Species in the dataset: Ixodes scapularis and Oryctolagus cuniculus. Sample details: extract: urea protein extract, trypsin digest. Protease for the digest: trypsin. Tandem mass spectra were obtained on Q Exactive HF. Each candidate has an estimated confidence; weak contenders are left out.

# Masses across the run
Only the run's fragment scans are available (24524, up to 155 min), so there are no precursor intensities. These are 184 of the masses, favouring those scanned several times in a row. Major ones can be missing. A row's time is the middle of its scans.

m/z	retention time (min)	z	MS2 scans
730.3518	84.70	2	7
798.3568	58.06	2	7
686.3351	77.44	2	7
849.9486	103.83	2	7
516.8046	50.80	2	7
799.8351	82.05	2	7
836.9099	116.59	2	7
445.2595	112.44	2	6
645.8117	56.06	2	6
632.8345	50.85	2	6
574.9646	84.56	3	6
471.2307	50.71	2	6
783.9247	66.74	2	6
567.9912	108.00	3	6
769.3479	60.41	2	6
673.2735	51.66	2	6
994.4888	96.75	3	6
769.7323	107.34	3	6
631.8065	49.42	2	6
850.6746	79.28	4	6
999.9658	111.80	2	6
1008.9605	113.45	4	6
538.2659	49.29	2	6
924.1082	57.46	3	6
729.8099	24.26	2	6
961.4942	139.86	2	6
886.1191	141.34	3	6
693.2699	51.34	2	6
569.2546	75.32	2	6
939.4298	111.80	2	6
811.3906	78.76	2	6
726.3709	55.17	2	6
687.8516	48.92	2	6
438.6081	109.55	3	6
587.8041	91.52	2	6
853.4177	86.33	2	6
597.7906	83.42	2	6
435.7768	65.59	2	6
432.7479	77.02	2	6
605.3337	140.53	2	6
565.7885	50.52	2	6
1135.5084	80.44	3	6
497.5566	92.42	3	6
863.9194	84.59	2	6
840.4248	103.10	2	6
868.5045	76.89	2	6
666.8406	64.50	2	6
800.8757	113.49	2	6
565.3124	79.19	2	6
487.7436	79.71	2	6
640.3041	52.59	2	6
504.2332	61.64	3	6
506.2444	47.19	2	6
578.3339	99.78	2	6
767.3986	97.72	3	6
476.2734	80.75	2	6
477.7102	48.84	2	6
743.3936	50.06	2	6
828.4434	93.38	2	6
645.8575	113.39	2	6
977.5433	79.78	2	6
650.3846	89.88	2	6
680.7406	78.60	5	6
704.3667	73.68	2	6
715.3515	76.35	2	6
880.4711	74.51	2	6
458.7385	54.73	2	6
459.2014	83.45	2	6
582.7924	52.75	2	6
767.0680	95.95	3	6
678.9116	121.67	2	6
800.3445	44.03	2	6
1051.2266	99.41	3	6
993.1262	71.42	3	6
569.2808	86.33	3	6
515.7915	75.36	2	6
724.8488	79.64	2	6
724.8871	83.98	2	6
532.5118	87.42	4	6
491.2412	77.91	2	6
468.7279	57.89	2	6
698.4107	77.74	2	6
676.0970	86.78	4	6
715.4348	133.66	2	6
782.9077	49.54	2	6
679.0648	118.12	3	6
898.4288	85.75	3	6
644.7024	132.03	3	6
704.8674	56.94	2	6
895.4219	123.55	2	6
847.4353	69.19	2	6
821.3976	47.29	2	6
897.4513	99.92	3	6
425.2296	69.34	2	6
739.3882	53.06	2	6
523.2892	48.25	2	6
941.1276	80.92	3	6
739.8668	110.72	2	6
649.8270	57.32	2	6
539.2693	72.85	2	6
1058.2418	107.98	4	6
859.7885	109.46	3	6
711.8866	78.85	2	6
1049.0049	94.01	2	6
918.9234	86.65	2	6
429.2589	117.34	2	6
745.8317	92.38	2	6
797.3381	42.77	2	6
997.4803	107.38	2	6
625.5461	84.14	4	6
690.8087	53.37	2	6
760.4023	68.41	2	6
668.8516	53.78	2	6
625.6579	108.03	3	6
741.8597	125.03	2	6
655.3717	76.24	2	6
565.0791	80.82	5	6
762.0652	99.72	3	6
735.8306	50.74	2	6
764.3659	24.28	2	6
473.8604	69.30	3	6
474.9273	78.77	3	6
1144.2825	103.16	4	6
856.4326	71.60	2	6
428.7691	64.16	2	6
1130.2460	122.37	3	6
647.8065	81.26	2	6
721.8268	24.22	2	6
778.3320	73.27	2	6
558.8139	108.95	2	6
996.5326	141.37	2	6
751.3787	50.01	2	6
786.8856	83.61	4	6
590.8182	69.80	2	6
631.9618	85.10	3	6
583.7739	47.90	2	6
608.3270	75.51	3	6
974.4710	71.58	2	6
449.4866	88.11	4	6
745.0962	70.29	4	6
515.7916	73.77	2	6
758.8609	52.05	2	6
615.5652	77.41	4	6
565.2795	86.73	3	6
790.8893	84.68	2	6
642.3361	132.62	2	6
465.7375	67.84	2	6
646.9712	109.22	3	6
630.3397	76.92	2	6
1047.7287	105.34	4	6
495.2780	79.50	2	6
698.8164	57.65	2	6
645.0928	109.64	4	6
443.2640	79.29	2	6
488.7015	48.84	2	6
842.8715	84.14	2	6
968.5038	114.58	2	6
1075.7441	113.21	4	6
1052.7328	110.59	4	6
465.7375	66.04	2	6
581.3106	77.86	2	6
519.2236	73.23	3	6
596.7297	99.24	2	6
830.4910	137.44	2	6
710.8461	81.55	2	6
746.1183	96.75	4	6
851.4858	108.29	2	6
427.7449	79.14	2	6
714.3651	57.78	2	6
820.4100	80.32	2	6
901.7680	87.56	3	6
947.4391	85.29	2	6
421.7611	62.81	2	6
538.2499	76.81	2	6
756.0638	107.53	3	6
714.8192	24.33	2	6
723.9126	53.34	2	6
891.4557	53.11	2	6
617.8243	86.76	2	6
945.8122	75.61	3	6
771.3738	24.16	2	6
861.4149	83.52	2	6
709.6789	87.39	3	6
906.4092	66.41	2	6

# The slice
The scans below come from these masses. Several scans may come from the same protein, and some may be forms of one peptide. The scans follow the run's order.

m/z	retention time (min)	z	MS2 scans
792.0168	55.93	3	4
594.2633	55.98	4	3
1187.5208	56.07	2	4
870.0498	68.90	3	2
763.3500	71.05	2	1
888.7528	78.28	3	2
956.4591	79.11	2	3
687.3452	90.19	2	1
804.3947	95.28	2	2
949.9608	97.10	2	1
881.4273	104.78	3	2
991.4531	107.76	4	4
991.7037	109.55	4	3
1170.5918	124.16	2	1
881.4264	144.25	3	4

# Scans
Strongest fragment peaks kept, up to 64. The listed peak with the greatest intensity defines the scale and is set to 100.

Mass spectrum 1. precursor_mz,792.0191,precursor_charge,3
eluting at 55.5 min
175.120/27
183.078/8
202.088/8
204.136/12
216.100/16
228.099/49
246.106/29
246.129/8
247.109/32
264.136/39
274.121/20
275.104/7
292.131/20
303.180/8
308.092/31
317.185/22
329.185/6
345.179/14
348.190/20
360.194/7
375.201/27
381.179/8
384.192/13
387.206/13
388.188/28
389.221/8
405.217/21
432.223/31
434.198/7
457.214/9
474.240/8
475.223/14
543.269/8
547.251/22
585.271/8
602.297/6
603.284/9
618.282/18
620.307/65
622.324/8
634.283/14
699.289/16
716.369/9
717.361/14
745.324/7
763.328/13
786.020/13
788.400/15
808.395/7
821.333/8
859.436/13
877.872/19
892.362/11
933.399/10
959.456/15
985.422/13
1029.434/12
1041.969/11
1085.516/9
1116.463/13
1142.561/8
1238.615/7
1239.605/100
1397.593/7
Candidates: {"QYLSQLEDGSHSHEESGDGNGK": "99%"}
From: Cuticular protein, putative (IscW_ISCW017291, B7PA49)
Fragment assignments:
* 204.14 = y2
* 216.10 = SQ internal
* 264.14 = a2
* 274.12 = b2-H2O
* 275.10 = b2-NH3
* 292.13 = b2
* 329.19 = LSQ internal
* 375.20 = y4
* 387.21 = b3-H2O
* 388.19 = b3-NH3
* 405.22 = b3
* 474.24 = b4-H2O
* 475.22 = b4-NH3
* 547.25 = y6
* 602.30 = b5-H2O
* 603.28 = b5-NH3
* 620.31 = b5
* 634.28 = y7
* 699.29 = y14^2+
* 716.37 = b6-NH3
* 745.32 = y8-H2O
* 763.33 = y8
* 786.02 = precursor-H2O^3+
* 821.33 = y16^2+
* 877.87 = y17^2+
* 892.36 = y9
* 933.40 = y18-NH3^2+
* 959.46 = b8-H2O
* 985.42 = y19^2+
* 1029.43 = y10
* 1041.97 = y20^2+
* 1116.46 = y11
* 1397.59 = y14

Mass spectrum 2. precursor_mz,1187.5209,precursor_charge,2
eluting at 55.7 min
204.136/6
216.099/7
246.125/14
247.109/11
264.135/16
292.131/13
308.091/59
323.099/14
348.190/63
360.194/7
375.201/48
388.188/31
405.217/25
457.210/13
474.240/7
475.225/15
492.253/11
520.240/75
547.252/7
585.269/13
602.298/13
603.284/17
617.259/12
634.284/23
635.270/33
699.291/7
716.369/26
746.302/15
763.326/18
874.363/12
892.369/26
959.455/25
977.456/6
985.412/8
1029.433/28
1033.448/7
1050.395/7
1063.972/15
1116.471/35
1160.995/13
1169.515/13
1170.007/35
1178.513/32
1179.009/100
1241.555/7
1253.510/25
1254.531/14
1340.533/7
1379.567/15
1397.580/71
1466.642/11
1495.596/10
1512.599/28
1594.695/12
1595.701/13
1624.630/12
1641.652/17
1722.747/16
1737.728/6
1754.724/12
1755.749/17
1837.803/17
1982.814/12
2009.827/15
Same neutral mass as scan 1, in a different charge state and at about the same time. Recurring here: scan 1's y7, y8, y9, y10, y11, y14, y14^2+ and y19^2+.
Candidates: {"QYLSQLEDGSHSHEESGDGNGK": "99%"}
From: Cuticular protein, putative (IscW_ISCW017291, B7PA49)
Fragment assignments:
* 204.14 = y2
* 216.10 = SQ internal
* 264.14 = a2
* 292.13 = b2
* 375.20 = y4
* 388.19 = b3-NH3
* 405.22 = b3
* 474.24 = b4-H2O
* 475.23 = b4-NH3
* 492.25 = b4
* 547.25 = y6
* 602.30 = b5-H2O
* 603.28 = b5-NH3
* 617.26 = y7-NH3
* 634.28 = y7
* 699.29 = y14^2+
* 716.37 = b6-NH3
* 746.30 = y8-NH3
* 763.33 = y8
* 874.36 = y9-H2O
* 892.37 = y9
* 959.46 = b8-H2O
* 977.46 = b8
* 985.41 = y19^2+
* 1029.43 = y10
* 1033.45 = y20-NH3^2+
* 1116.47 = y11
* 1178.51 = precursor-H2O^2+
* 1179.01 = precursor-NH3^2+
* 1241.56 = b11-NH3
* 1253.51 = y12
* 1340.53 = y13
* 1379.57 = y14-H2O
* 1397.58 = y14
* 1495.60 = y15-NH3
* 1512.60 = y15
* 1594.70 = b14-NH3
* 1595.70 = b14-NH3 isotope
* 1624.63 = y16-NH3
* 1641.65 = y16
* 1722.75 = b15-H2O
* 1737.73 = y17-NH3
* 1754.72 = y17
* 1982.81 = b18-NH3

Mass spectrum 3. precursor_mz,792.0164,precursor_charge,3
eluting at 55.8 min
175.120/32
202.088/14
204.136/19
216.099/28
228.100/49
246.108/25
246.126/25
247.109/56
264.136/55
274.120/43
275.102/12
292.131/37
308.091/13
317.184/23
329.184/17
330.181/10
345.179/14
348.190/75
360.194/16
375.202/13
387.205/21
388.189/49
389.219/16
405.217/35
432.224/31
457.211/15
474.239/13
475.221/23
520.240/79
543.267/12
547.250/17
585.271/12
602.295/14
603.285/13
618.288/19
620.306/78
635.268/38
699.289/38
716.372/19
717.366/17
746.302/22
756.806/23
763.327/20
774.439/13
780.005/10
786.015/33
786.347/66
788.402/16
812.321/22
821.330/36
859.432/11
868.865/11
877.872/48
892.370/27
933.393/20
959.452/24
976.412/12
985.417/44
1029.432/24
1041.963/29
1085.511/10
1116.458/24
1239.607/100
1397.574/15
Same neutral mass as scan 2, at another charge and at about the same time. Shared peaks include that scan's y6, y8, y9, y10, y11, y14, y14^2+ and y19^2+.
Candidates: {"QYLSQLEDGSHSHEESGDGNGK": "99%"}
From: Cuticular protein, putative (IscW_ISCW017291, B7PA49)
Fragment assignments:
* 204.14 = y2
* 216.10 = SQ internal
* 264.14 = a2
* 274.12 = b2-H2O
* 275.10 = b2-NH3
* 292.13 = b2
* 329.18 = LSQ internal
* 375.20 = y4
* 387.21 = b3-H2O
* 388.19 = b3-NH3
* 405.22 = b3
* 474.24 = b4-H2O
* 475.22 = b4-NH3
* 547.25 = y6
* 602.30 = b5-H2O
* 603.29 = b5-NH3
* 620.31 = b5
* 699.29 = y14^2+
* 716.37 = b6-NH3
* 746.30 = y8-NH3
* 756.81 = y15^2+
* 763.33 = y8
* 786.02 = precursor-H2O^3+
* 786.35 = precursor-NH3^3+
* 812.32 = y16-H2O^2+
* 821.33 = y16^2+
* 868.87 = y17-H2O^2+
* 877.87 = y17^2+
* 892.37 = y9
* 933.39 = y18-NH3^2+
* 959.45 = b8-H2O
* 976.41 = y19-H2O^2+
* 985.42 = y19^2+
* 1029.43 = y10
* 1041.96 = y20^2+
* 1116.46 = y11
* 1397.57 = y14

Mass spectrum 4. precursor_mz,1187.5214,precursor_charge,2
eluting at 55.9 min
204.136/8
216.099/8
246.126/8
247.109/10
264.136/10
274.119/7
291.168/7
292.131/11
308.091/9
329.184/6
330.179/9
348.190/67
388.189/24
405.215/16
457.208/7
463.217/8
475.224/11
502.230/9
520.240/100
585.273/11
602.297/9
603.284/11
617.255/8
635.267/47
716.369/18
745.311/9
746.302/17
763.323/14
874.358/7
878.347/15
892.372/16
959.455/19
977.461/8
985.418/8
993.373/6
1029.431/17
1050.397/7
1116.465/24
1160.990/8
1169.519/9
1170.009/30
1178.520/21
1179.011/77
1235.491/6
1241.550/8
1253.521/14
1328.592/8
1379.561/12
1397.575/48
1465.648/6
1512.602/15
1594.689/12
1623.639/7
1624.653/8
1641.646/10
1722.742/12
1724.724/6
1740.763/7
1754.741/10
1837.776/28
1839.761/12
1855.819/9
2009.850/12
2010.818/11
Same neutral mass as scan 3, in a different charge state and at about the same time. Shared peaks include scan 3's b3, y2, y8, y9, y10, y11, y14 and y19^2+.
Candidates: {"QYLSQLEDGSHSHEESGDGNGK": "99%"}
From: Cuticular protein, putative (IscW_ISCW017291, B7PA49)
Fragment assignments:
* 204.14 = y2
* 216.10 = SQ internal
* 264.14 = a2
* 274.12 = b2-H2O
* 292.13 = b2
* 329.18 = LSQ internal
* 388.19 = b3-NH3
* 405.22 = b3
* 475.22 = b4-NH3
* 602.30 = b5-H2O
* 603.28 = b5-NH3
* 617.26 = y7-NH3
* 716.37 = b6-NH3
* 745.31 = y8-H2O
* 746.30 = y8-NH3
* 763.32 = y8
* 874.36 = y9-H2O
* 892.37 = y9
* 959.46 = b8-H2O
* 977.46 = b8
* 985.42 = y19^2+
* 1029.43 = y10
* 1116.47 = y11
* 1178.52 = precursor-H2O^2+
* 1179.01 = precursor-NH3^2+
* 1241.55 = b11-NH3
* 1253.52 = y12
* 1328.59 = b12-NH3
* 1379.56 = y14-H2O
* 1397.58 = y14
* 1465.65 = b13-NH3
* 1512.60 = y15
* 1594.69 = b14-NH3
* 1623.64 = y16-H2O
* 1624.65 = y16-H2O isotope
* 1641.65 = y16
* 1722.74 = b15-H2O
* 1740.76 = b15
* 1754.74 = y17

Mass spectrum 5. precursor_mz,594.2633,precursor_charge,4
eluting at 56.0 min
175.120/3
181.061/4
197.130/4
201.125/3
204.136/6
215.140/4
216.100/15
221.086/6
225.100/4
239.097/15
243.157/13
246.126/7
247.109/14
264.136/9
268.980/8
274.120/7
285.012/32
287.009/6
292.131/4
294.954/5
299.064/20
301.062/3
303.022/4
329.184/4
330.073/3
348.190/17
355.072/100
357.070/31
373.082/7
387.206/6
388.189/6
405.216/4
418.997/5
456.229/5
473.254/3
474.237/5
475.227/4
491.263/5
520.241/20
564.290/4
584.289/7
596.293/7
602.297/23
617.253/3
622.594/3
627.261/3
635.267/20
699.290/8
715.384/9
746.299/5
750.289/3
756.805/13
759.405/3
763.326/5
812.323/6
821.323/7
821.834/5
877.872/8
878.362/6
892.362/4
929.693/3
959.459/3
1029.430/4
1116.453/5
Same neutral mass as scan 2, at another charge and at about the same time. The peaks in common include that scan's b2, b3, y2, y8, y9, y10, y11 and y14^2+.
Candidates: {"QYLSQLEDGSHSHEESGDGNGK": "99%"}
From: Cuticular protein, putative (IscW_ISCW017291, B7PA49)
Fragment assignments:
* 204.14 = y2
* 264.14 = a2
* 274.12 = b2-H2O
* 292.13 = b2
* 329.18 = LSQ internal
* 387.21 = b3-H2O
* 388.19 = b3-NH3
* 405.22 = b3
* 474.24 = b4-H2O
* 475.23 = b4-NH3
* 602.30 = b5-H2O
* 617.25 = y7-NH3
* 627.26 = y12^2+
* 699.29 = y14^2+
* 715.38 = b6-H2O
* 746.30 = y8-NH3
* 756.81 = y15^2+
* 763.33 = y8
* 812.32 = y16-H2O^2+
* 821.32 = y16^2+
* 877.87 = y17^2+
* 892.36 = y9
* 959.46 = b8-H2O
* 1029.43 = y10
* 1116.45 = y11

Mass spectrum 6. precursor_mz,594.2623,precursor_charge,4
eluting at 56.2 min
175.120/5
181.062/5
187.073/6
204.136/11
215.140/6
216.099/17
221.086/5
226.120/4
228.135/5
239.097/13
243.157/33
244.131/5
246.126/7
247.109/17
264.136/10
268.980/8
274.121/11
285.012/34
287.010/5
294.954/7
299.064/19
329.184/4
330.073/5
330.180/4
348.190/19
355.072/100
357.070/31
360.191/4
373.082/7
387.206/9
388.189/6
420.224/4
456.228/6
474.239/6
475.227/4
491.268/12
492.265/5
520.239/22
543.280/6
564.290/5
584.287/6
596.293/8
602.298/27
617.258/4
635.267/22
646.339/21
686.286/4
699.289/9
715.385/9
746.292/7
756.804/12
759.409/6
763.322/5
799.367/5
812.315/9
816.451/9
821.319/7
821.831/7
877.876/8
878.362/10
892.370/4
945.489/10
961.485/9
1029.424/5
Same precursor as scan 5 and at about the same time. Shared peaks include that scan's y2, y8, y9, y10, y14^2+, y15^2+, y16^2+ and y17^2+.
Candidates: {"QYLSQLEDGSHSHEESGDGNGK": "90%"}
From: Cuticular protein, putative (IscW_ISCW017291, B7PA49)
Fragment assignments:
* 204.14 = y2
* 264.14 = a2
* 274.12 = b2-H2O
* 329.18 = LSQ internal
* 387.21 = b3-H2O
* 388.19 = b3-NH3
* 474.24 = b4-H2O
* 475.23 = b4-NH3
* 602.30 = b5-H2O
* 617.26 = y7-NH3
* 686.29 = b19^3+
* 699.29 = y14^2+
* 715.39 = b6-H2O
* 746.29 = y8-NH3
* 756.80 = y15^2+
* 763.32 = y8
* 812.32 = y16-H2O^2+
* 821.32 = y16^2+
* 877.88 = y17^2+
* 892.37 = y9
* 1029.42 = y10

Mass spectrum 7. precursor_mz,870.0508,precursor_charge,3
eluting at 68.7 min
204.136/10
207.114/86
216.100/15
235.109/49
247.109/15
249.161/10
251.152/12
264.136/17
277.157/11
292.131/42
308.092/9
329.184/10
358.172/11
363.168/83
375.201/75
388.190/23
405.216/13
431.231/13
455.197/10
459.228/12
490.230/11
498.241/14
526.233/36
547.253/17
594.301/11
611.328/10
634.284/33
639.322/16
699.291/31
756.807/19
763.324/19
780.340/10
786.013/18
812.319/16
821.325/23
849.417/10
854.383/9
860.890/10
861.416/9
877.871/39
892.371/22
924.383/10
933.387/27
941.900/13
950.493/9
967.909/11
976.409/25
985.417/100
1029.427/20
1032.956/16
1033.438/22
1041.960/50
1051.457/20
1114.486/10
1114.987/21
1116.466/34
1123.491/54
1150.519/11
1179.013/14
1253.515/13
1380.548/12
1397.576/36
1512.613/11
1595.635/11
Relative to scan 1, this peptide measures about 234.10 Da heavier. Recurring here: that scan's y10, y11, y14, y14^2+, y16^2+, y17^2+, y19^2+ and y20^2+. Shifted by that mass: scan 1's b2 to 526.23 (b4 here), b3 to 639.32 (b5 here).
Candidates: {"AYQYLSQLEDGSHSHEESGDGNGK": "99%"}
From: Cuticular protein, putative (IscW_ISCW017291, B7PA49)
Fragment assignments:
* 204.14 = y2
* 207.11 = a2
* 216.10 = SQ internal
* 235.11 = b2
* 249.16 = YL-CO internal
* 264.14 = YQ-CO internal
* 277.16 = YL internal
* 292.13 = YQ internal
* 329.18 = LSQ internal
* 358.17 = y4-NH3
* 363.17 = b3
* 375.20 = y4
* 405.22 = QYL internal
* 455.20 = YQY internal
* 490.23 = y5
* 498.24 = a4
* 526.23 = b4
* 547.25 = y6
* 611.33 = a5
* 634.28 = y7
* 639.32 = b5
* 699.29 = y14^2+
* 756.81 = y15^2+
* 763.32 = y8
* 812.32 = y16-H2O^2+
* 821.33 = y16^2+
* 877.87 = y17^2+
* 892.37 = y9
* 933.39 = y18-NH3^2+
* 941.90 = y18^2+
* 976.41 = y19-H2O^2+
* 985.42 = y19^2+
* 1029.43 = y10
* 1032.96 = y20-H2O^2+
* 1033.44 = y20-NH3^2+
* 1041.96 = y20^2+
* 1051.46 = b19-NH3^2+
* 1114.49 = y21-H2O^2+
* 1114.99 = y21-NH3^2+
* 1116.47 = y11
* 1123.49 = y21^2+
* 1179.01 = y22-NH3^2+
* 1253.52 = y12
* 1380.55 = y14-NH3
* 1397.58 = y14
* 1512.61 = y15

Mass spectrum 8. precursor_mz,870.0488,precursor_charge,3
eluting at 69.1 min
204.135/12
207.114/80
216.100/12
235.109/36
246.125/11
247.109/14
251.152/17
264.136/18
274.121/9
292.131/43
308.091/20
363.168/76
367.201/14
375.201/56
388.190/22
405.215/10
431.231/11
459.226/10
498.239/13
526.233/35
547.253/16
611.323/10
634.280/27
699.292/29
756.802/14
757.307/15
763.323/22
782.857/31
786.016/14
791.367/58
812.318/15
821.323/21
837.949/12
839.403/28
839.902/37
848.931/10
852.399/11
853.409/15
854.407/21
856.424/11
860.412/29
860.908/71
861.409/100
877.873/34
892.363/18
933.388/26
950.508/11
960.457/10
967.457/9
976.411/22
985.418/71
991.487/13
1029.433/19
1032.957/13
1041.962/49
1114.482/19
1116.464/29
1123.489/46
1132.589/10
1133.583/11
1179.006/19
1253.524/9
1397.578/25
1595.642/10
The same precursor as scan 7 and at about the same time. Recurring here: that scan's y14, y14^2+, y15^2+, y16^2+, y17^2+, y19^2+, y20^2+ and y21^2+.
Candidates: {"AYQYLSQLEDGSHSHEESGDGNGK": "99%"}
From: Cuticular protein, putative (IscW_ISCW017291, B7PA49)
Fragment assignments:
* 204.14 = y2
* 207.11 = a2
* 216.10 = SQ internal
* 235.11 = b2
* 264.14 = YQ-CO internal
* 292.13 = YQ internal
* 363.17 = b3
* 375.20 = y4
* 405.22 = QYL internal
* 498.24 = a4
* 526.23 = b4
* 547.25 = y6
* 634.28 = y7
* 699.29 = y14^2+
* 756.80 = y15^2+
* 757.31 = y15^2+ isotope
* 763.32 = y8
* 812.32 = y16-H2O^2+
* 821.32 = y16^2+
* 854.41 = b7
* 877.87 = y17^2+
* 892.36 = y9
* 933.39 = y18-NH3^2+
* 976.41 = y19-H2O^2+
* 985.42 = y19^2+
* 1029.43 = y10
* 1032.96 = y20-H2O^2+
* 1041.96 = y20^2+
* 1114.48 = y21-H2O^2+
* 1116.46 = y11
* 1123.49 = y21^2+
* 1179.01 = y22-NH3^2+
* 1253.52 = y12
* 1397.58 = y14

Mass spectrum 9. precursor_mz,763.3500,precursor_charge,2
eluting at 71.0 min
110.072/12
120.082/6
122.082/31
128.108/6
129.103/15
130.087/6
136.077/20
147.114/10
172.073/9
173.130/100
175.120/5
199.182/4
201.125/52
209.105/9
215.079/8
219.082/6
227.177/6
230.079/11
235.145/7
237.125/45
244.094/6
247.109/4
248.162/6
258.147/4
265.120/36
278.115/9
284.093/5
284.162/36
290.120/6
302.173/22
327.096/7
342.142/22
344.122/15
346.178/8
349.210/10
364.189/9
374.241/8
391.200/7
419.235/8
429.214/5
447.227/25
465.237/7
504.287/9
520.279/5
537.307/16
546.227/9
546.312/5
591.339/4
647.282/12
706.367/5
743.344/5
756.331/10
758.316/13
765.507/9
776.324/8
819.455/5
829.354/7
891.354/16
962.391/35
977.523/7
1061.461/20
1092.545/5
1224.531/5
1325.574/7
Candidates: {"TVTYVADETGFHAD": "99%"}
From: Cuticular protein, putative (IscW_ISCW017291, B7PA49)
Fragment assignments:
* 110.07 = Imm-H
* 120.08 = Imm-F
* 136.08 = Imm-Y
* 173.13 = a2
* 201.13 = b2
* 209.11 = HA internal
* 237.13 = TY-CO internal
* 247.11 = TY-H2O internal
* 265.12 = TY internal
* 284.16 = b3-H2O
* 302.17 = b3
* 342.14 = y3
* 346.18 = VTY-H2O internal
* 364.19 = VTY internal
* 447.23 = b4-H2O
* 465.24 = b4
* 647.28 = y6
* 758.32 = y7-H2O
* 776.32 = y7
* 891.35 = y8
* 962.39 = y9
* 1061.46 = y10
* 1224.53 = y11
* 1325.57 = y12

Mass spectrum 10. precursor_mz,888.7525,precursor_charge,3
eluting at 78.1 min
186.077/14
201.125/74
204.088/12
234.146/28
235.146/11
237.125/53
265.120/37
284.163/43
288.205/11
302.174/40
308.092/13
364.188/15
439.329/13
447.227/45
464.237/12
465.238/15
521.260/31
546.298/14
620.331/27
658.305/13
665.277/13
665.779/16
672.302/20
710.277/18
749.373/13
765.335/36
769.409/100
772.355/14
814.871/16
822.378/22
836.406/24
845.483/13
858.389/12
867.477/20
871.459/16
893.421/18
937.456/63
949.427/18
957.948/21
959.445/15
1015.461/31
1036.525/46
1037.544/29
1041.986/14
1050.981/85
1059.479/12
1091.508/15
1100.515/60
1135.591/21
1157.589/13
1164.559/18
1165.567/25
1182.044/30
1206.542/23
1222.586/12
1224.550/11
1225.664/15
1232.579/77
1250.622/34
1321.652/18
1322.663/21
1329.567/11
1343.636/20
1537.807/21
Compared with scan 9, this peptide measures about 1138.55 Da heavier. Recurring here: scan 9's b2, b3 and b4.
Candidates: {"TVTYVADETGFHADVVTSEVGTESK with a sodium ion in place of a proton (+21.982 Da) (unlocalised)": "90%"}
From: Cuticular protein, putative (IscW_ISCW017291, B7PA49)
Fragment assignments:
* 201.13 = b2
* 234.15 = y2
* 237.13 = TY-CO internal
* 265.12 = TY internal
* 284.16 = b3-H2O
* 302.17 = b3
* 364.19 = VTY internal
* 447.23 = b4-H2O
* 464.24 = y4
* 465.24 = b4
* 521.26 = y5
* 546.30 = b5-H2O
* 620.33 = y6
* 672.30 = b12^2+
* 749.37 = y7
* 765.34 = b14^2+
* 814.87 = b15^2+
* 836.41 = y8
* 937.46 = y9
* 957.95 = y18^2+
* 1015.46 = y19^2+
* 1036.53 = y10
* 1050.98 = y20^2+
* 1059.48 = b10
* 1091.51 = y21-H2O^2+
* 1100.52 = y21^2+
* 1135.59 = y11
* 1182.04 = y22^2+
* 1206.54 = b11
* 1232.58 = y23^2+
* 1250.62 = y12
* 1321.65 = y13
* 1322.66 = y13 isotope

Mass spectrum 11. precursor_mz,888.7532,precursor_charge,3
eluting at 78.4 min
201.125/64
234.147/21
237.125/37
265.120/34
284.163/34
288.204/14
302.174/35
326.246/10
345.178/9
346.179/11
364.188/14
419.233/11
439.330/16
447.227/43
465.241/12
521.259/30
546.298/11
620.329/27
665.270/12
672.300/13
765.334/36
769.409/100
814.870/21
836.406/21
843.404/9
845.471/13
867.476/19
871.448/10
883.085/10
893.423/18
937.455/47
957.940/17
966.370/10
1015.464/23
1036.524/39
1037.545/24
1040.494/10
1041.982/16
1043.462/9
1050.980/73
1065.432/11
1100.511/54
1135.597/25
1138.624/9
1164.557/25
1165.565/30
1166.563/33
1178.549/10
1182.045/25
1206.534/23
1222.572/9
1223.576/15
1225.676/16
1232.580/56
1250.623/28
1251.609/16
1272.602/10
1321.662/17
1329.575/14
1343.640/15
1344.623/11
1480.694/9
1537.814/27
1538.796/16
The same precursor as scan 10 and at about the same time. Recurring here: scan 10's y12, y13, y18^2+, y19^2+, y20^2+, y21^2+, y22^2+ and y23^2+.
Candidates: {"TVTYVADETGFHADVVTSEVGTESK plus a sodium ion in place of a proton (+21.982 Da), site not determined": "90%"}
From: Cuticular protein, putative (IscW_ISCW017291, B7PA49)
Fragment assignments:
* 201.13 = b2
* 234.15 = y2
* 237.13 = TY-CO internal
* 265.12 = TY internal
* 284.16 = b3-H2O
* 302.17 = b3
* 345.18 = y3-H2O
* 346.18 = VTY-H2O internal
* 364.19 = VTY internal
* 447.23 = b4-H2O
* 465.24 = b4
* 521.26 = y5
* 546.30 = b5-H2O
* 620.33 = y6
* 672.30 = b12^2+
* 765.33 = b14^2+
* 814.87 = b15^2+
* 836.41 = y8
* 883.09 = precursor-NH3^3+
* 937.46 = y9
* 957.94 = y18^2+
* 1015.46 = y19^2+
* 1036.52 = y10
* 1041.98 = y20-H2O^2+
* 1050.98 = y20^2+
* 1100.51 = y21^2+
* 1135.60 = y11
* 1178.55 = a11
* 1182.05 = y22^2+
* 1206.53 = b11
* 1223.58 = y23-H2O^2+
* 1232.58 = y23^2+
* 1250.62 = y12
* 1321.66 = y13

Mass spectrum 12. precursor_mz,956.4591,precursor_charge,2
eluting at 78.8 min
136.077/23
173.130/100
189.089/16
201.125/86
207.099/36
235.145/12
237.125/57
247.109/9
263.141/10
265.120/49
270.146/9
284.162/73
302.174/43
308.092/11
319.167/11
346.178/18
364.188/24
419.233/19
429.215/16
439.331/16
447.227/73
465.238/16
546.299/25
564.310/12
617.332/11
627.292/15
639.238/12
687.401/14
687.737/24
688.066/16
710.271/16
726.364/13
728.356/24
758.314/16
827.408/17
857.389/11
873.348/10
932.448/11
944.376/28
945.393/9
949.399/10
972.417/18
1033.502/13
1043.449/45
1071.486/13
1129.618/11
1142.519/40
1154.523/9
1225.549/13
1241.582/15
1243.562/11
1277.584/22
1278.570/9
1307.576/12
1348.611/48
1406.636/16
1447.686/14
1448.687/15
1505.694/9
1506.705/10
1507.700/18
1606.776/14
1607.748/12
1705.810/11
Compared with scan 9, the neutral mass is about 386.22 Da heavier. The peaks in common include scan 9's b2, b3 and b4. Moved by the same mass: scan 9's y3 to 728.36 (y7 here), y6 to 1033.50 (y10 here), y8 to 1277.58 (y12 here), y9 to 1348.61 (y13 here), y10 to 1447.69 (y14 here).
Candidates: {"TVTYVADETGFHADVVTS": "99%"}
From: Cuticular protein, putative (IscW_ISCW017291, B7PA49)
Fragment assignments:
* 136.08 = Imm-Y
* 173.13 = a2
* 189.09 = y2-H2O
* 201.13 = b2
* 207.10 = y2
* 235.15 = YV-CO internal
* 237.13 = TY-CO internal
* 247.11 = TY-H2O internal
* 263.14 = YV internal
* 265.12 = TY internal
* 284.16 = b3-H2O
* 302.17 = b3
* 346.18 = VTY-H2O internal
* 364.19 = VTY internal
* 447.23 = b4-H2O
* 465.24 = b4
* 546.30 = b5-H2O
* 564.31 = b5
* 617.33 = b6-H2O
* 728.36 = y7
* 932.45 = y9
* 1033.50 = y10
* 1277.58 = y12
* 1348.61 = y13
* 1447.69 = y14
* 1448.69 = y14 isotope
* 1507.70 = b14
* 1606.78 = b15
* 1705.81 = b16

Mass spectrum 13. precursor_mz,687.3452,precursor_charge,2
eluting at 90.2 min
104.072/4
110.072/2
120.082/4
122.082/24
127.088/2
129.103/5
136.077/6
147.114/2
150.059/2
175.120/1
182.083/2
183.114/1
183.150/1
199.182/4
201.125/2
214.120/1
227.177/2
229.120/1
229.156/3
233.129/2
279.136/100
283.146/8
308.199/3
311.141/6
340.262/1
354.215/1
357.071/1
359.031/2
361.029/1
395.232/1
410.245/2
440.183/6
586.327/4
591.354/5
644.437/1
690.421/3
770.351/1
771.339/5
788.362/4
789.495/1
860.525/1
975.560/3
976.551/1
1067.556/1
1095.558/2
Candidates: {"GPAGVENYPPIPY": "65%", "something unlisted": "35%"}
From: Cuticular protein, putative (IscW_ISCW017291, B7PA49), if the peptide is right
Fragment assignments:
* 127.09 = a2
* 136.08 = Imm-Y
* 182.08 = y1
* 201.13 = VE-CO internal
* 229.12 = VE internal
* 279.14 = y2
* 308.20 = PPI internal
* 586.33 = y5
* 770.35 = b8-H2O
* 771.34 = b8-NH3
* 788.36 = b8
* 1067.56 = a11
* 1095.56 = b11

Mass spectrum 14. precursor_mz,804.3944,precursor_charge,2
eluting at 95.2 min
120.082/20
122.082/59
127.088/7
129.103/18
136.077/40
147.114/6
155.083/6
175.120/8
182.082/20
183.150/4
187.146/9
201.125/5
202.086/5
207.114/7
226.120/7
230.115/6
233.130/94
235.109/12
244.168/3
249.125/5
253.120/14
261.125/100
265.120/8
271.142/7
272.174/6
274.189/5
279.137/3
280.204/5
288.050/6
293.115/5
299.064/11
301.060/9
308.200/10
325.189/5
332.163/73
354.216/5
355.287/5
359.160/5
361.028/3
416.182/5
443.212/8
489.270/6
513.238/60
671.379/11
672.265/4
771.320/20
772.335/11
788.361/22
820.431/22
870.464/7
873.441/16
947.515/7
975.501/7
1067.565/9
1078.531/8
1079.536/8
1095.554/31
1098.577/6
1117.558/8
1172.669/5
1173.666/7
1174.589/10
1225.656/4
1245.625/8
Candidates: {"GPAGVENYPPIPYAY": "99%"}
From: Cuticular protein, putative (IscW_ISCW017291, B7PA49)
Fragment assignments:
* 127.09 = a2
* 136.08 = Imm-Y
* 155.08 = b2
* 182.08 = y1
* 226.12 = b3
* 235.11 = y2-H2O
* 253.12 = y2
* 308.20 = PPI internal
* 325.19 = PAGV internal
* 332.16 = PYA internal
* 416.18 = y3
* 513.24 = y4
* 788.36 = b8
* 820.43 = y7
* 1067.57 = a11
* 1078.53 = b11-NH3
* 1079.54 = b11-NH3 isotope
* 1095.55 = b11
* 1174.59 = b12-H2O

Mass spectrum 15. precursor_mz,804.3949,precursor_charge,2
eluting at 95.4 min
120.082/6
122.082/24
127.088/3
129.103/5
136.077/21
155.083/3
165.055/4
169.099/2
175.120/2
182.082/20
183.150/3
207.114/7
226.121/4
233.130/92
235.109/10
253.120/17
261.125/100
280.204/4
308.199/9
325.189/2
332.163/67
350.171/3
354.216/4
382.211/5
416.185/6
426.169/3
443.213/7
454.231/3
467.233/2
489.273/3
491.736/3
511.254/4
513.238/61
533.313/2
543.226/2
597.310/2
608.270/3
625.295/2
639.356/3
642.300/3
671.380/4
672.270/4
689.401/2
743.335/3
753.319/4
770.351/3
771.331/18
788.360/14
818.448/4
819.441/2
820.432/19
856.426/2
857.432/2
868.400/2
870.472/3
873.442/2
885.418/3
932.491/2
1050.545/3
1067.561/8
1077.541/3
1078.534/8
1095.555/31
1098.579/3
Same precursor as scan 14 and at about the same time. The peaks in common include scan 14's b3, b8, b11, y1, y2, y3, y4 and y7.
Candidates: {"GPAGVENYPPIPYAY": "99%"}
From: Cuticular protein, putative (IscW_ISCW017291, B7PA49)
Fragment assignments:
* 127.09 = a2
* 136.08 = Imm-Y
* 155.08 = b2
* 182.08 = y1
* 226.12 = b3
* 235.11 = y2-H2O
* 253.12 = y2
* 308.20 = PPI internal
* 325.19 = PAGV internal
* 332.16 = PYA internal
* 354.22 = a5
* 382.21 = b5
* 416.19 = y3
* 454.23 = PAGVE internal
* 511.25 = b6
* 513.24 = y4
* 608.27 = b7-NH3
* 625.30 = b7
* 639.36 = PPIPYA internal
* 770.35 = b8-H2O
* 771.33 = b8-NH3
* 788.36 = b8
* 820.43 = y7
* 885.42 = b9
* 1067.56 = a11
* 1077.54 = b11-H2O
* 1078.53 = b11-NH3
* 1095.56 = b11

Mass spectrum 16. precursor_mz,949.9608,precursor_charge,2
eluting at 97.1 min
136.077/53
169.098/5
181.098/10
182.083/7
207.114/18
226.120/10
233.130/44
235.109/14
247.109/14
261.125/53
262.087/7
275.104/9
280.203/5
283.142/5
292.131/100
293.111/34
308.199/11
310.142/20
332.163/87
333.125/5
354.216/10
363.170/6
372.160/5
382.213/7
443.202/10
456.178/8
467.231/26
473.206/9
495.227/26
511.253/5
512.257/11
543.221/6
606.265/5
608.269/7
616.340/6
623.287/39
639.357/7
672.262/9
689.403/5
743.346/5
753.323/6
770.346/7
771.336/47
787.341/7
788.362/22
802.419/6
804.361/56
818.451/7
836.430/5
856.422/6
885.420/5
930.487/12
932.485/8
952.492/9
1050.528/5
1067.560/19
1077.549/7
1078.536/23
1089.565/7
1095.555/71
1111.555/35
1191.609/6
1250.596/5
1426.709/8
Compared with scan 15, the neutral mass is about 291.13 Da heavier. The peaks in common include scan 15's b3, b5, b6, b8, b9, b11 and y1. Moved by the same mass: scan 15's y4 to 804.36 (y6 here), y7 to 1111.56 (y9 here).
Candidates: {"GPAGVENYPPIPYAYQY": "99%"}
From: Cuticular protein, putative (IscW_ISCW017291, B7PA49)
Fragment assignments:
* 136.08 = Imm-Y
* 169.10 = PA internal
* 182.08 = y1
* 207.11 = YA-CO internal
* 226.12 = b3
* 233.13 = YP-CO internal
* 235.11 = YA internal
* 261.13 = YP internal
* 283.14 = b4
* 292.13 = y2-H2O
* 308.20 = PPI internal
* 310.14 = y2
* 332.16 = PYA internal
* 354.22 = a5
* 363.17 = AYQ internal
* 382.21 = b5
* 456.18 = y3-NH3
* 473.21 = y3
* 495.23 = PYAY internal
* 511.25 = b6
* 608.27 = b7-NH3
* 623.29 = PYAYQ internal
* 639.36 = PPIPYA internal
* 770.35 = b8-H2O
* 771.34 = b8-NH3
* 787.34 = y6-NH3
* 788.36 = b8
* 804.36 = y6
* 885.42 = b9
* 1067.56 = a11
* 1077.55 = b11-H2O
* 1078.54 = b11-NH3
* 1095.56 = b11
* 1111.56 = y9
* 1426.71 = b14

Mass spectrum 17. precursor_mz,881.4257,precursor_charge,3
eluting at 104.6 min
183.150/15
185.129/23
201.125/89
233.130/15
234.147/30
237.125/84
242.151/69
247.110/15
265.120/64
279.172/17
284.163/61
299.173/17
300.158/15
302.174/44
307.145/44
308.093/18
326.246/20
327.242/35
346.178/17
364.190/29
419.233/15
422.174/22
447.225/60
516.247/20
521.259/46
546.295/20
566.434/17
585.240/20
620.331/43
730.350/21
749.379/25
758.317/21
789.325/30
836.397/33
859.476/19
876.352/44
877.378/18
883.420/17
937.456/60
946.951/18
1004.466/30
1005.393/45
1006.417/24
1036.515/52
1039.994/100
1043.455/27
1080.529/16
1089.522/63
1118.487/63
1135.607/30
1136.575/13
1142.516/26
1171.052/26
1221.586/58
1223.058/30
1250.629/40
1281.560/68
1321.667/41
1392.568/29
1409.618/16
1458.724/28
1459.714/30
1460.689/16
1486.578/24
Compared with scan 10, the neutral mass is about 21.98 Da lighter. Recurring here: scan 10's y6, y7, y8, y9, y10, y11, y12 and y13. Shifted by that mass, divided by the ion's charge: that scan's y18^2+ to 946.95, y19^2+ to 1004.47, y20^2+ to 1039.99, y21^2+ to 1089.52, y22^2+ to 1171.05.
Candidates: {"TVTYVADETGFHADVVTSEVGTESK": "99%"}
From: Cuticular protein, putative (IscW_ISCW017291, B7PA49)
Fragment assignments:
* 201.13 = b2
* 234.15 = y2
* 237.13 = TY-CO internal
* 247.11 = TY-H2O internal
* 265.12 = TY internal
* 284.16 = b3-H2O
* 302.17 = b3
* 346.18 = VTY-H2O internal
* 364.19 = VTY internal
* 447.23 = b4-H2O
* 521.26 = y5
* 546.30 = b5-H2O
* 620.33 = y6
* 749.38 = y7
* 836.40 = y8
* 937.46 = y9
* 946.95 = y18^2+
* 1004.47 = y19^2+
* 1036.52 = y10
* 1039.99 = y20^2+
* 1080.53 = y21-H2O^2+
* 1089.52 = y21^2+
* 1135.61 = y11
* 1171.05 = y22^2+
* 1221.59 = y23^2+
* 1250.63 = y12
* 1321.67 = y13
* 1458.72 = y14

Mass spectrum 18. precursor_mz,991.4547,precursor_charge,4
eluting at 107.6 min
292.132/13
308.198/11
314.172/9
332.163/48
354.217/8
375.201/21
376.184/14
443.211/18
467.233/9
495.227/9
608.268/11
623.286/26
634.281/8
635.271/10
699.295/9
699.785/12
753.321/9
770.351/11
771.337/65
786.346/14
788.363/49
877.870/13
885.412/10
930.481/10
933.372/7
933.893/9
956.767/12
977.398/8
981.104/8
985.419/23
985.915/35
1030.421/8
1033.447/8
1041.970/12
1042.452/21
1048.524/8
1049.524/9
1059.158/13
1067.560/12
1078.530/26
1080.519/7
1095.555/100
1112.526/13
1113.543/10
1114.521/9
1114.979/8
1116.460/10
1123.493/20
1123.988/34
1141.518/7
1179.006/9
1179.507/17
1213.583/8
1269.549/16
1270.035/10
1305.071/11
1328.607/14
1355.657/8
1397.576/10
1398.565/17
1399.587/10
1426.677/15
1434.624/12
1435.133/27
Compared with scan 7, this peptide measures about 1354.66 Da heavier. Recurring here: scan 7's y7, y11, y14, y14^2+, y17^2+, y19^2+, y20^2+ and y21^2+.
Candidates: {"GPAGVENYPPIPYAYQYLSQLEDGSHSHEESGDGNGK": "90%"}
From: Cuticular protein, putative (IscW_ISCW017291, B7PA49)
Fragment assignments:
* 292.13 = YQ internal
* 308.20 = PPI internal
* 332.16 = PYA internal
* 375.20 = y4
* 495.23 = PYAY internal
* 608.27 = b7-NH3
* 623.29 = PYAYQ internal
* 634.28 = y7
* 699.30 = y14^2+
* 770.35 = b8-H2O
* 771.34 = b8-NH3
* 786.35 = PYAYQY internal
* 788.36 = b8
* 877.87 = y17^2+
* 885.41 = b9
* 933.37 = y18-NH3^2+
* 956.77 = y26^3+
* 985.42 = y19^2+
* 985.92 = y19^2+ isotope
* 1033.45 = y20-NH3^2+
* 1041.97 = y20^2+
* 1059.16 = y29^3+
* 1067.56 = a11
* 1078.53 = b11-NH3
* 1095.56 = b11
* 1114.98 = y21-NH3^2+
* 1116.46 = y11
* 1123.49 = y21^2+
* 1123.99 = y21^2+ isotope
* 1179.01 = y22-NH3^2+
* 1179.51 = y22-NH3^2+ isotope
* 1355.66 = b13
* 1397.58 = y14
* 1434.62 = y26^2+
* 1435.13 = y26^2+ isotope

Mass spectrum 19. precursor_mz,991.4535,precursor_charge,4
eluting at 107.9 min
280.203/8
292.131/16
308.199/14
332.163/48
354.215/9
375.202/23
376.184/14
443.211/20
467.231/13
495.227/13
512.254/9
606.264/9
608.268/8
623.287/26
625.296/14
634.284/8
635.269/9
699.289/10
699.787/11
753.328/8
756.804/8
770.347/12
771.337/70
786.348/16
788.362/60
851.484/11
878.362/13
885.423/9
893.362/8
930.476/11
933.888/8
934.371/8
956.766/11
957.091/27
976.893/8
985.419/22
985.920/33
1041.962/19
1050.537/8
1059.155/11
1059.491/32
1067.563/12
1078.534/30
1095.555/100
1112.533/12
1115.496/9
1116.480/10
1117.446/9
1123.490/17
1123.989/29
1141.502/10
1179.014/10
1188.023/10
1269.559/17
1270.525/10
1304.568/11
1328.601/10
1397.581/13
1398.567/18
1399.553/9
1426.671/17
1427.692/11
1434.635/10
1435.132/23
The same precursor as scan 18 and at about the same time. Recurring here: scan 18's y14, y14^2+, y19^2+, y20^2+, y21^2+, y26^2+, y26^3+ and y29^3+.
Candidates: {"GPAGVENYPPIPYAYQYLSQLEDGSHSHEESGDGNGK": "90%"}
From: Cuticular protein, putative (IscW_ISCW017291, B7PA49)
Fragment assignments:
* 292.13 = YQ internal
* 308.20 = PPI internal
* 332.16 = PYA internal
* 375.20 = y4
* 495.23 = PYAY internal
* 608.27 = b7-NH3
* 623.29 = PYAYQ internal
* 625.30 = b7
* 634.28 = y7
* 699.29 = y14^2+
* 699.79 = y14^2+ isotope
* 756.80 = y15^2+
* 770.35 = b8-H2O
* 771.34 = b8-NH3
* 786.35 = PYAYQY internal
* 788.36 = b8
* 885.42 = b9
* 956.77 = y26^3+
* 976.89 = y19-NH3^2+
* 985.42 = y19^2+
* 985.92 = y19^2+ isotope
* 1041.96 = y20^2+
* 1059.16 = y29^3+
* 1059.49 = y29^3+ isotope
* 1067.56 = a11
* 1078.53 = b11-NH3
* 1095.56 = b11
* 1123.49 = y21^2+
* 1123.99 = y21^2+ isotope
* 1179.01 = y22-NH3^2+
* 1304.57 = y24^2+
* 1397.58 = y14
* 1434.64 = y26^2+
* 1435.13 = y26^2+ isotope

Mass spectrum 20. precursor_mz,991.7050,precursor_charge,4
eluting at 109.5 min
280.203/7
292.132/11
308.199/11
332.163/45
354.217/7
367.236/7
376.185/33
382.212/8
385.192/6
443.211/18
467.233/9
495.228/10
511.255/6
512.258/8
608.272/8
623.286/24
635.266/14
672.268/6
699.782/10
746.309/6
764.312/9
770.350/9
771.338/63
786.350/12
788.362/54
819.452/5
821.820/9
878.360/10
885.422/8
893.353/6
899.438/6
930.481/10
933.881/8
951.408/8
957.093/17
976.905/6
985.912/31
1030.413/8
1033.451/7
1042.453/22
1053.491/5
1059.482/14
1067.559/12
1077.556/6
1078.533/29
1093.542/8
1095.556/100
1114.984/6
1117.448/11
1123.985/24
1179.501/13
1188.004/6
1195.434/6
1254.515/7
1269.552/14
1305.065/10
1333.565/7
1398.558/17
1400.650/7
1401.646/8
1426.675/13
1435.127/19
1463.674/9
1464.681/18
Compared with scan 18, this peptide measures about 1.00 Da heavier. The peaks in common include that scan's b8, b9 and b11. Shifted by that mass, divided by the ion's charge: scan 18's y11 to 1117.45, y14 to 1398.56, y14^2+ to 699.78, y17^2+ to 878.36, y19^2+ to 985.91.
Candidates: {"GPAGVENYPPIPYAYQYLSQLEDGSHSHEESGDGN[+0.9840]GK": "95%"}
From: Cuticular protein, putative (IscW_ISCW017291, B7PA49)
Fragment assignments:
* 292.13 = YQ internal
* 308.20 = PPI internal
* 332.16 = PYA internal
* 354.22 = a5
* 376.19 = y4
* 382.21 = b5
* 495.23 = PYAY internal
* 511.26 = b6
* 608.27 = b7-NH3
* 623.29 = PYAYQ internal
* 635.27 = y7
* 699.78 = y14^2+
* 746.31 = y8-H2O
* 764.31 = y8
* 770.35 = b8-H2O
* 771.34 = b8-NH3
* 786.35 = PYAYQY internal
* 788.36 = b8
* 821.82 = y16^2+
* 878.36 = y17^2+
* 885.42 = b9
* 893.35 = y9
* 933.88 = y18-NH3^2+
* 957.09 = y26^3+
* 976.91 = y19-H2O^2+
* 985.91 = y19^2+
* 1030.41 = y10
* 1033.45 = y20-H2O^2+
* 1042.45 = y20^2+
* 1059.48 = y29^3+
* 1067.56 = a11
* 1077.56 = b11-H2O
* 1078.53 = b11-NH3
* 1095.56 = b11
* 1114.98 = y21-H2O^2+
* 1117.45 = y11
* 1123.99 = y21^2+
* 1179.50 = y22-NH3^2+
* 1188.00 = y22^2+
* 1254.52 = y12
* 1269.55 = y23^2+
* 1305.07 = y24^2+
* 1398.56 = y14
* 1435.13 = y26^2+

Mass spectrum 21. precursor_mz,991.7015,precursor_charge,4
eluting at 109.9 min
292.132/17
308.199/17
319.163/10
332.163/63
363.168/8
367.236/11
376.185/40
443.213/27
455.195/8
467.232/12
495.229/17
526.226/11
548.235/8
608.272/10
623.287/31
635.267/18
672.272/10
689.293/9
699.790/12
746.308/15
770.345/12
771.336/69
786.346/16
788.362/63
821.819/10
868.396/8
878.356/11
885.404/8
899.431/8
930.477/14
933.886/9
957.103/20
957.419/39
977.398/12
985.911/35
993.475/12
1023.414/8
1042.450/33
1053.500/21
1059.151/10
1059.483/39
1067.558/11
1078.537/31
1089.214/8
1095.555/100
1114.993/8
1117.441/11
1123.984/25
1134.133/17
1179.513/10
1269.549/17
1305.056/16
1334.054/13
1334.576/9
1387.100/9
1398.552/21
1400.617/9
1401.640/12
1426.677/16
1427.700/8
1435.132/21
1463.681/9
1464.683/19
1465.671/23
Same precursor as scan 20 and at about the same time. Recurring here: that scan's y17^2+, y19^2+, y20^2+, y21^2+, y23^2+, y24^2+, y26^2+ and y29^3+.
Candidates: {"GPAGVENYPPIPYAYQYLSQLEDGSHSHEESGDGN[+0.9840]GK": "85%", "something unlisted": "15%"}
From: Cuticular protein, putative (IscW_ISCW017291, B7PA49)
Fragment assignments:
* 292.13 = YQ internal
* 308.20 = PPI internal
* 319.16 = y3
* 332.16 = PYA internal
* 363.17 = AYQ internal
* 376.19 = y4
* 455.20 = YQY internal
* 495.23 = PYAY internal
* 548.24 = y6
* 608.27 = b7-NH3
* 623.29 = PYAYQ internal
* 635.27 = y7
* 699.79 = y14^2+
* 746.31 = y8-H2O
* 770.35 = b8-H2O
* 771.34 = b8-NH3
* 786.35 = PYAYQY internal
* 788.36 = b8
* 821.82 = y16^2+
* 868.40 = b9-NH3
* 878.36 = y17^2+
* 885.40 = b9
* 933.89 = y18-NH3^2+
* 977.40 = y19-NH3^2+
* 985.91 = y19^2+
* 1042.45 = y20^2+
* 1059.48 = y29^3+
* 1067.56 = a11
* 1078.54 = b11-NH3
* 1095.56 = b11
* 1114.99 = y21-H2O^2+
* 1117.44 = y11
* 1123.98 = y21^2+
* 1179.51 = y22-NH3^2+
* 1269.55 = y23^2+
* 1305.06 = y24^2+
* 1398.55 = y14
* 1435.13 = y26^2+

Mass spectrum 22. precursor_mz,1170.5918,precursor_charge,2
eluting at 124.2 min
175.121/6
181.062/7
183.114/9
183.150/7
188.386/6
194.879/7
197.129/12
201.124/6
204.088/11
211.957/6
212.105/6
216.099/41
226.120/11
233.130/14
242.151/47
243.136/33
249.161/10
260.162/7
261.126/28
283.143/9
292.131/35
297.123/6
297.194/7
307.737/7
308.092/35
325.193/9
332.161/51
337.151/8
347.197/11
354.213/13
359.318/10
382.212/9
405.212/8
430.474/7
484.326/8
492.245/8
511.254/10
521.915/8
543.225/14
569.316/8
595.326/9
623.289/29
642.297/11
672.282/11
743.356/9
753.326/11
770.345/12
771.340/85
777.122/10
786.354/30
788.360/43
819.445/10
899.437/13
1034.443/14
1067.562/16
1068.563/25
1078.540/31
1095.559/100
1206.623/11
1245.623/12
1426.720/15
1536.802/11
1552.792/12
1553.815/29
Compared with scan 16, the neutral mass is about 441.26 Da heavier. Shared peaks include scan 16's b3, b4, b5, b6, b8, b11 and b14. Shifted by that mass: scan 16's y6 to 1245.62 (y10 here), y9 to 1552.79 (y13 here).
Candidates: {"GPAGVENYPPIPYAYQYLSQL": "90%"}
From: Cuticular protein, putative (IscW_ISCW017291, B7PA49)
Fragment assignments:
* 226.12 = b3
* 242.15 = y2-H2O
* 243.14 = y2-NH3
* 260.16 = y2
* 283.14 = b4
* 332.16 = PYA internal
* 347.20 = y3
* 354.21 = a5
* 382.21 = b5
* 492.25 = QYLS internal
* 511.25 = b6
* 623.29 = PYAYQ internal
* 770.35 = b8-H2O
* 771.34 = b8-NH3
* 786.35 = PYAYQY internal
* 788.36 = b8
* 1067.56 = a11
* 1078.54 = b11-NH3
* 1095.56 = b11
* 1245.62 = y10
* 1426.72 = b14
* 1552.79 = y13

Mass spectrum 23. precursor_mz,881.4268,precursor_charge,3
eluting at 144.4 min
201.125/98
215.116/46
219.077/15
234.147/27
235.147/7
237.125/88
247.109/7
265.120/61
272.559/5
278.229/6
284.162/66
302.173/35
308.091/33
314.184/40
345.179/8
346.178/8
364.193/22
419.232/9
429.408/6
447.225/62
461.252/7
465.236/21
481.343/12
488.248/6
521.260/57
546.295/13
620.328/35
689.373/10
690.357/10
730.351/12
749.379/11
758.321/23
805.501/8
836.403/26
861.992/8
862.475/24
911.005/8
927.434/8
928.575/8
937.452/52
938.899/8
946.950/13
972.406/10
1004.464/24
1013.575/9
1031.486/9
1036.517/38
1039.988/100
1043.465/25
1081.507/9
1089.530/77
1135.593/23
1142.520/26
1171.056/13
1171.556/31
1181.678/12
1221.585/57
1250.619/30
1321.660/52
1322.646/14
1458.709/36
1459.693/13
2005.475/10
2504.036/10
Same precursor as scan 17, but 40 min later. Recurring here: that scan's y13, y14, y18^2+, y19^2+, y20^2+, y21^2+, y22^2+ and y23^2+.
Candidates: {"TVTYVADETGFHADVVTSEVGTESK": "99%"}
From: Cuticular protein, putative (IscW_ISCW017291, B7PA49)
Fragment assignments:
* 201.13 = b2
* 234.15 = y2
* 237.13 = TY-CO internal
* 247.11 = TY-H2O internal
* 265.12 = TY internal
* 284.16 = b3-H2O
* 302.17 = b3
* 345.18 = y3-H2O
* 447.23 = b4-H2O
* 465.24 = b4
* 521.26 = y5
* 546.30 = b5-H2O
* 620.33 = y6
* 749.38 = y7
* 836.40 = y8
* 937.45 = y9
* 946.95 = y18^2+
* 1004.46 = y19^2+
* 1031.49 = y20-NH3^2+
* 1036.52 = y10
* 1039.99 = y20^2+
* 1089.53 = y21^2+
* 1135.59 = y11
* 1171.06 = y22^2+
* 1171.56 = y22^2+ isotope
* 1221.59 = y23^2+
* 1250.62 = y12
* 1321.66 = y13
* 1458.71 = y14

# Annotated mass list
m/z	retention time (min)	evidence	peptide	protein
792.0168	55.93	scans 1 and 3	QYLSQLEDGSHSHEESGDGNGK	Cuticular protein, putative (B7PA49)
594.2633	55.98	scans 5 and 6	QYLSQLEDGSHSHEESGDGNGK	Cuticular protein, putative (B7PA49)
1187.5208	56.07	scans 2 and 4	QYLSQLEDGSHSHEESGDGNGK	Cuticular protein, putative (B7PA49)
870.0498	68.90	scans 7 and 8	AYQYLSQLEDGSHSHEESGDGNGK	Cuticular protein, putative (B7PA49)
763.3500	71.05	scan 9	TVTYVADETGFHAD	Cuticular protein, putative (B7PA49)
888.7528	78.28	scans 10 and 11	TVTYVADETGFHADVVTSEVGTESK with a sodium ion in place of a proton (+21.982 Da); the site is not settled	Cuticular protein, putative (B7PA49)
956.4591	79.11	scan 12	TVTYVADETGFHADVVTS	Cuticular protein, putative (B7PA49)
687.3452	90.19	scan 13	GPAGVENYPPIPY (uncertain)	Cuticular protein, putative (B7PA49), if the peptide is right
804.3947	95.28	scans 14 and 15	GPAGVENYPPIPYAY	Cuticular protein, putative (B7PA49)
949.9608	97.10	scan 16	GPAGVENYPPIPYAYQY	Cuticular protein, putative (B7PA49)
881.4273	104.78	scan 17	TVTYVADETGFHADVVTSEVGTESK	Cuticular protein, putative (B7PA49)
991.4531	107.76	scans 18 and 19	GPAGVENYPPIPYAYQYLSQLEDGSHSHEESGDGNGK	Cuticular protein, putative (B7PA49)
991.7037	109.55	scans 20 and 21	GPAGVENYPPIPYAYQYLSQLEDGSHSHEESGDGN[+0.9840]GK	Cuticular protein, putative (B7PA49)
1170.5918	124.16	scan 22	GPAGVENYPPIPYAYQYLSQL	Cuticular protein, putative (B7PA49)
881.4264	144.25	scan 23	TVTYVADETGFHADVVTSEVGTESK	Cuticular protein, putative (B7PA49)

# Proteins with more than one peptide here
- Scans 1, 2, 3, 4, 5, 6, 7, 8, 9, 10, 11, 12, 14, 15, 16, 17, 18, 19, 20, 21, 22 and 23: 9 peptides of Cuticular protein, putative (IscW_ISCW017291, B7PA49). These scans cover residues 8-44 and 60-84 of its 112 residues. Scan 13 may belong here too.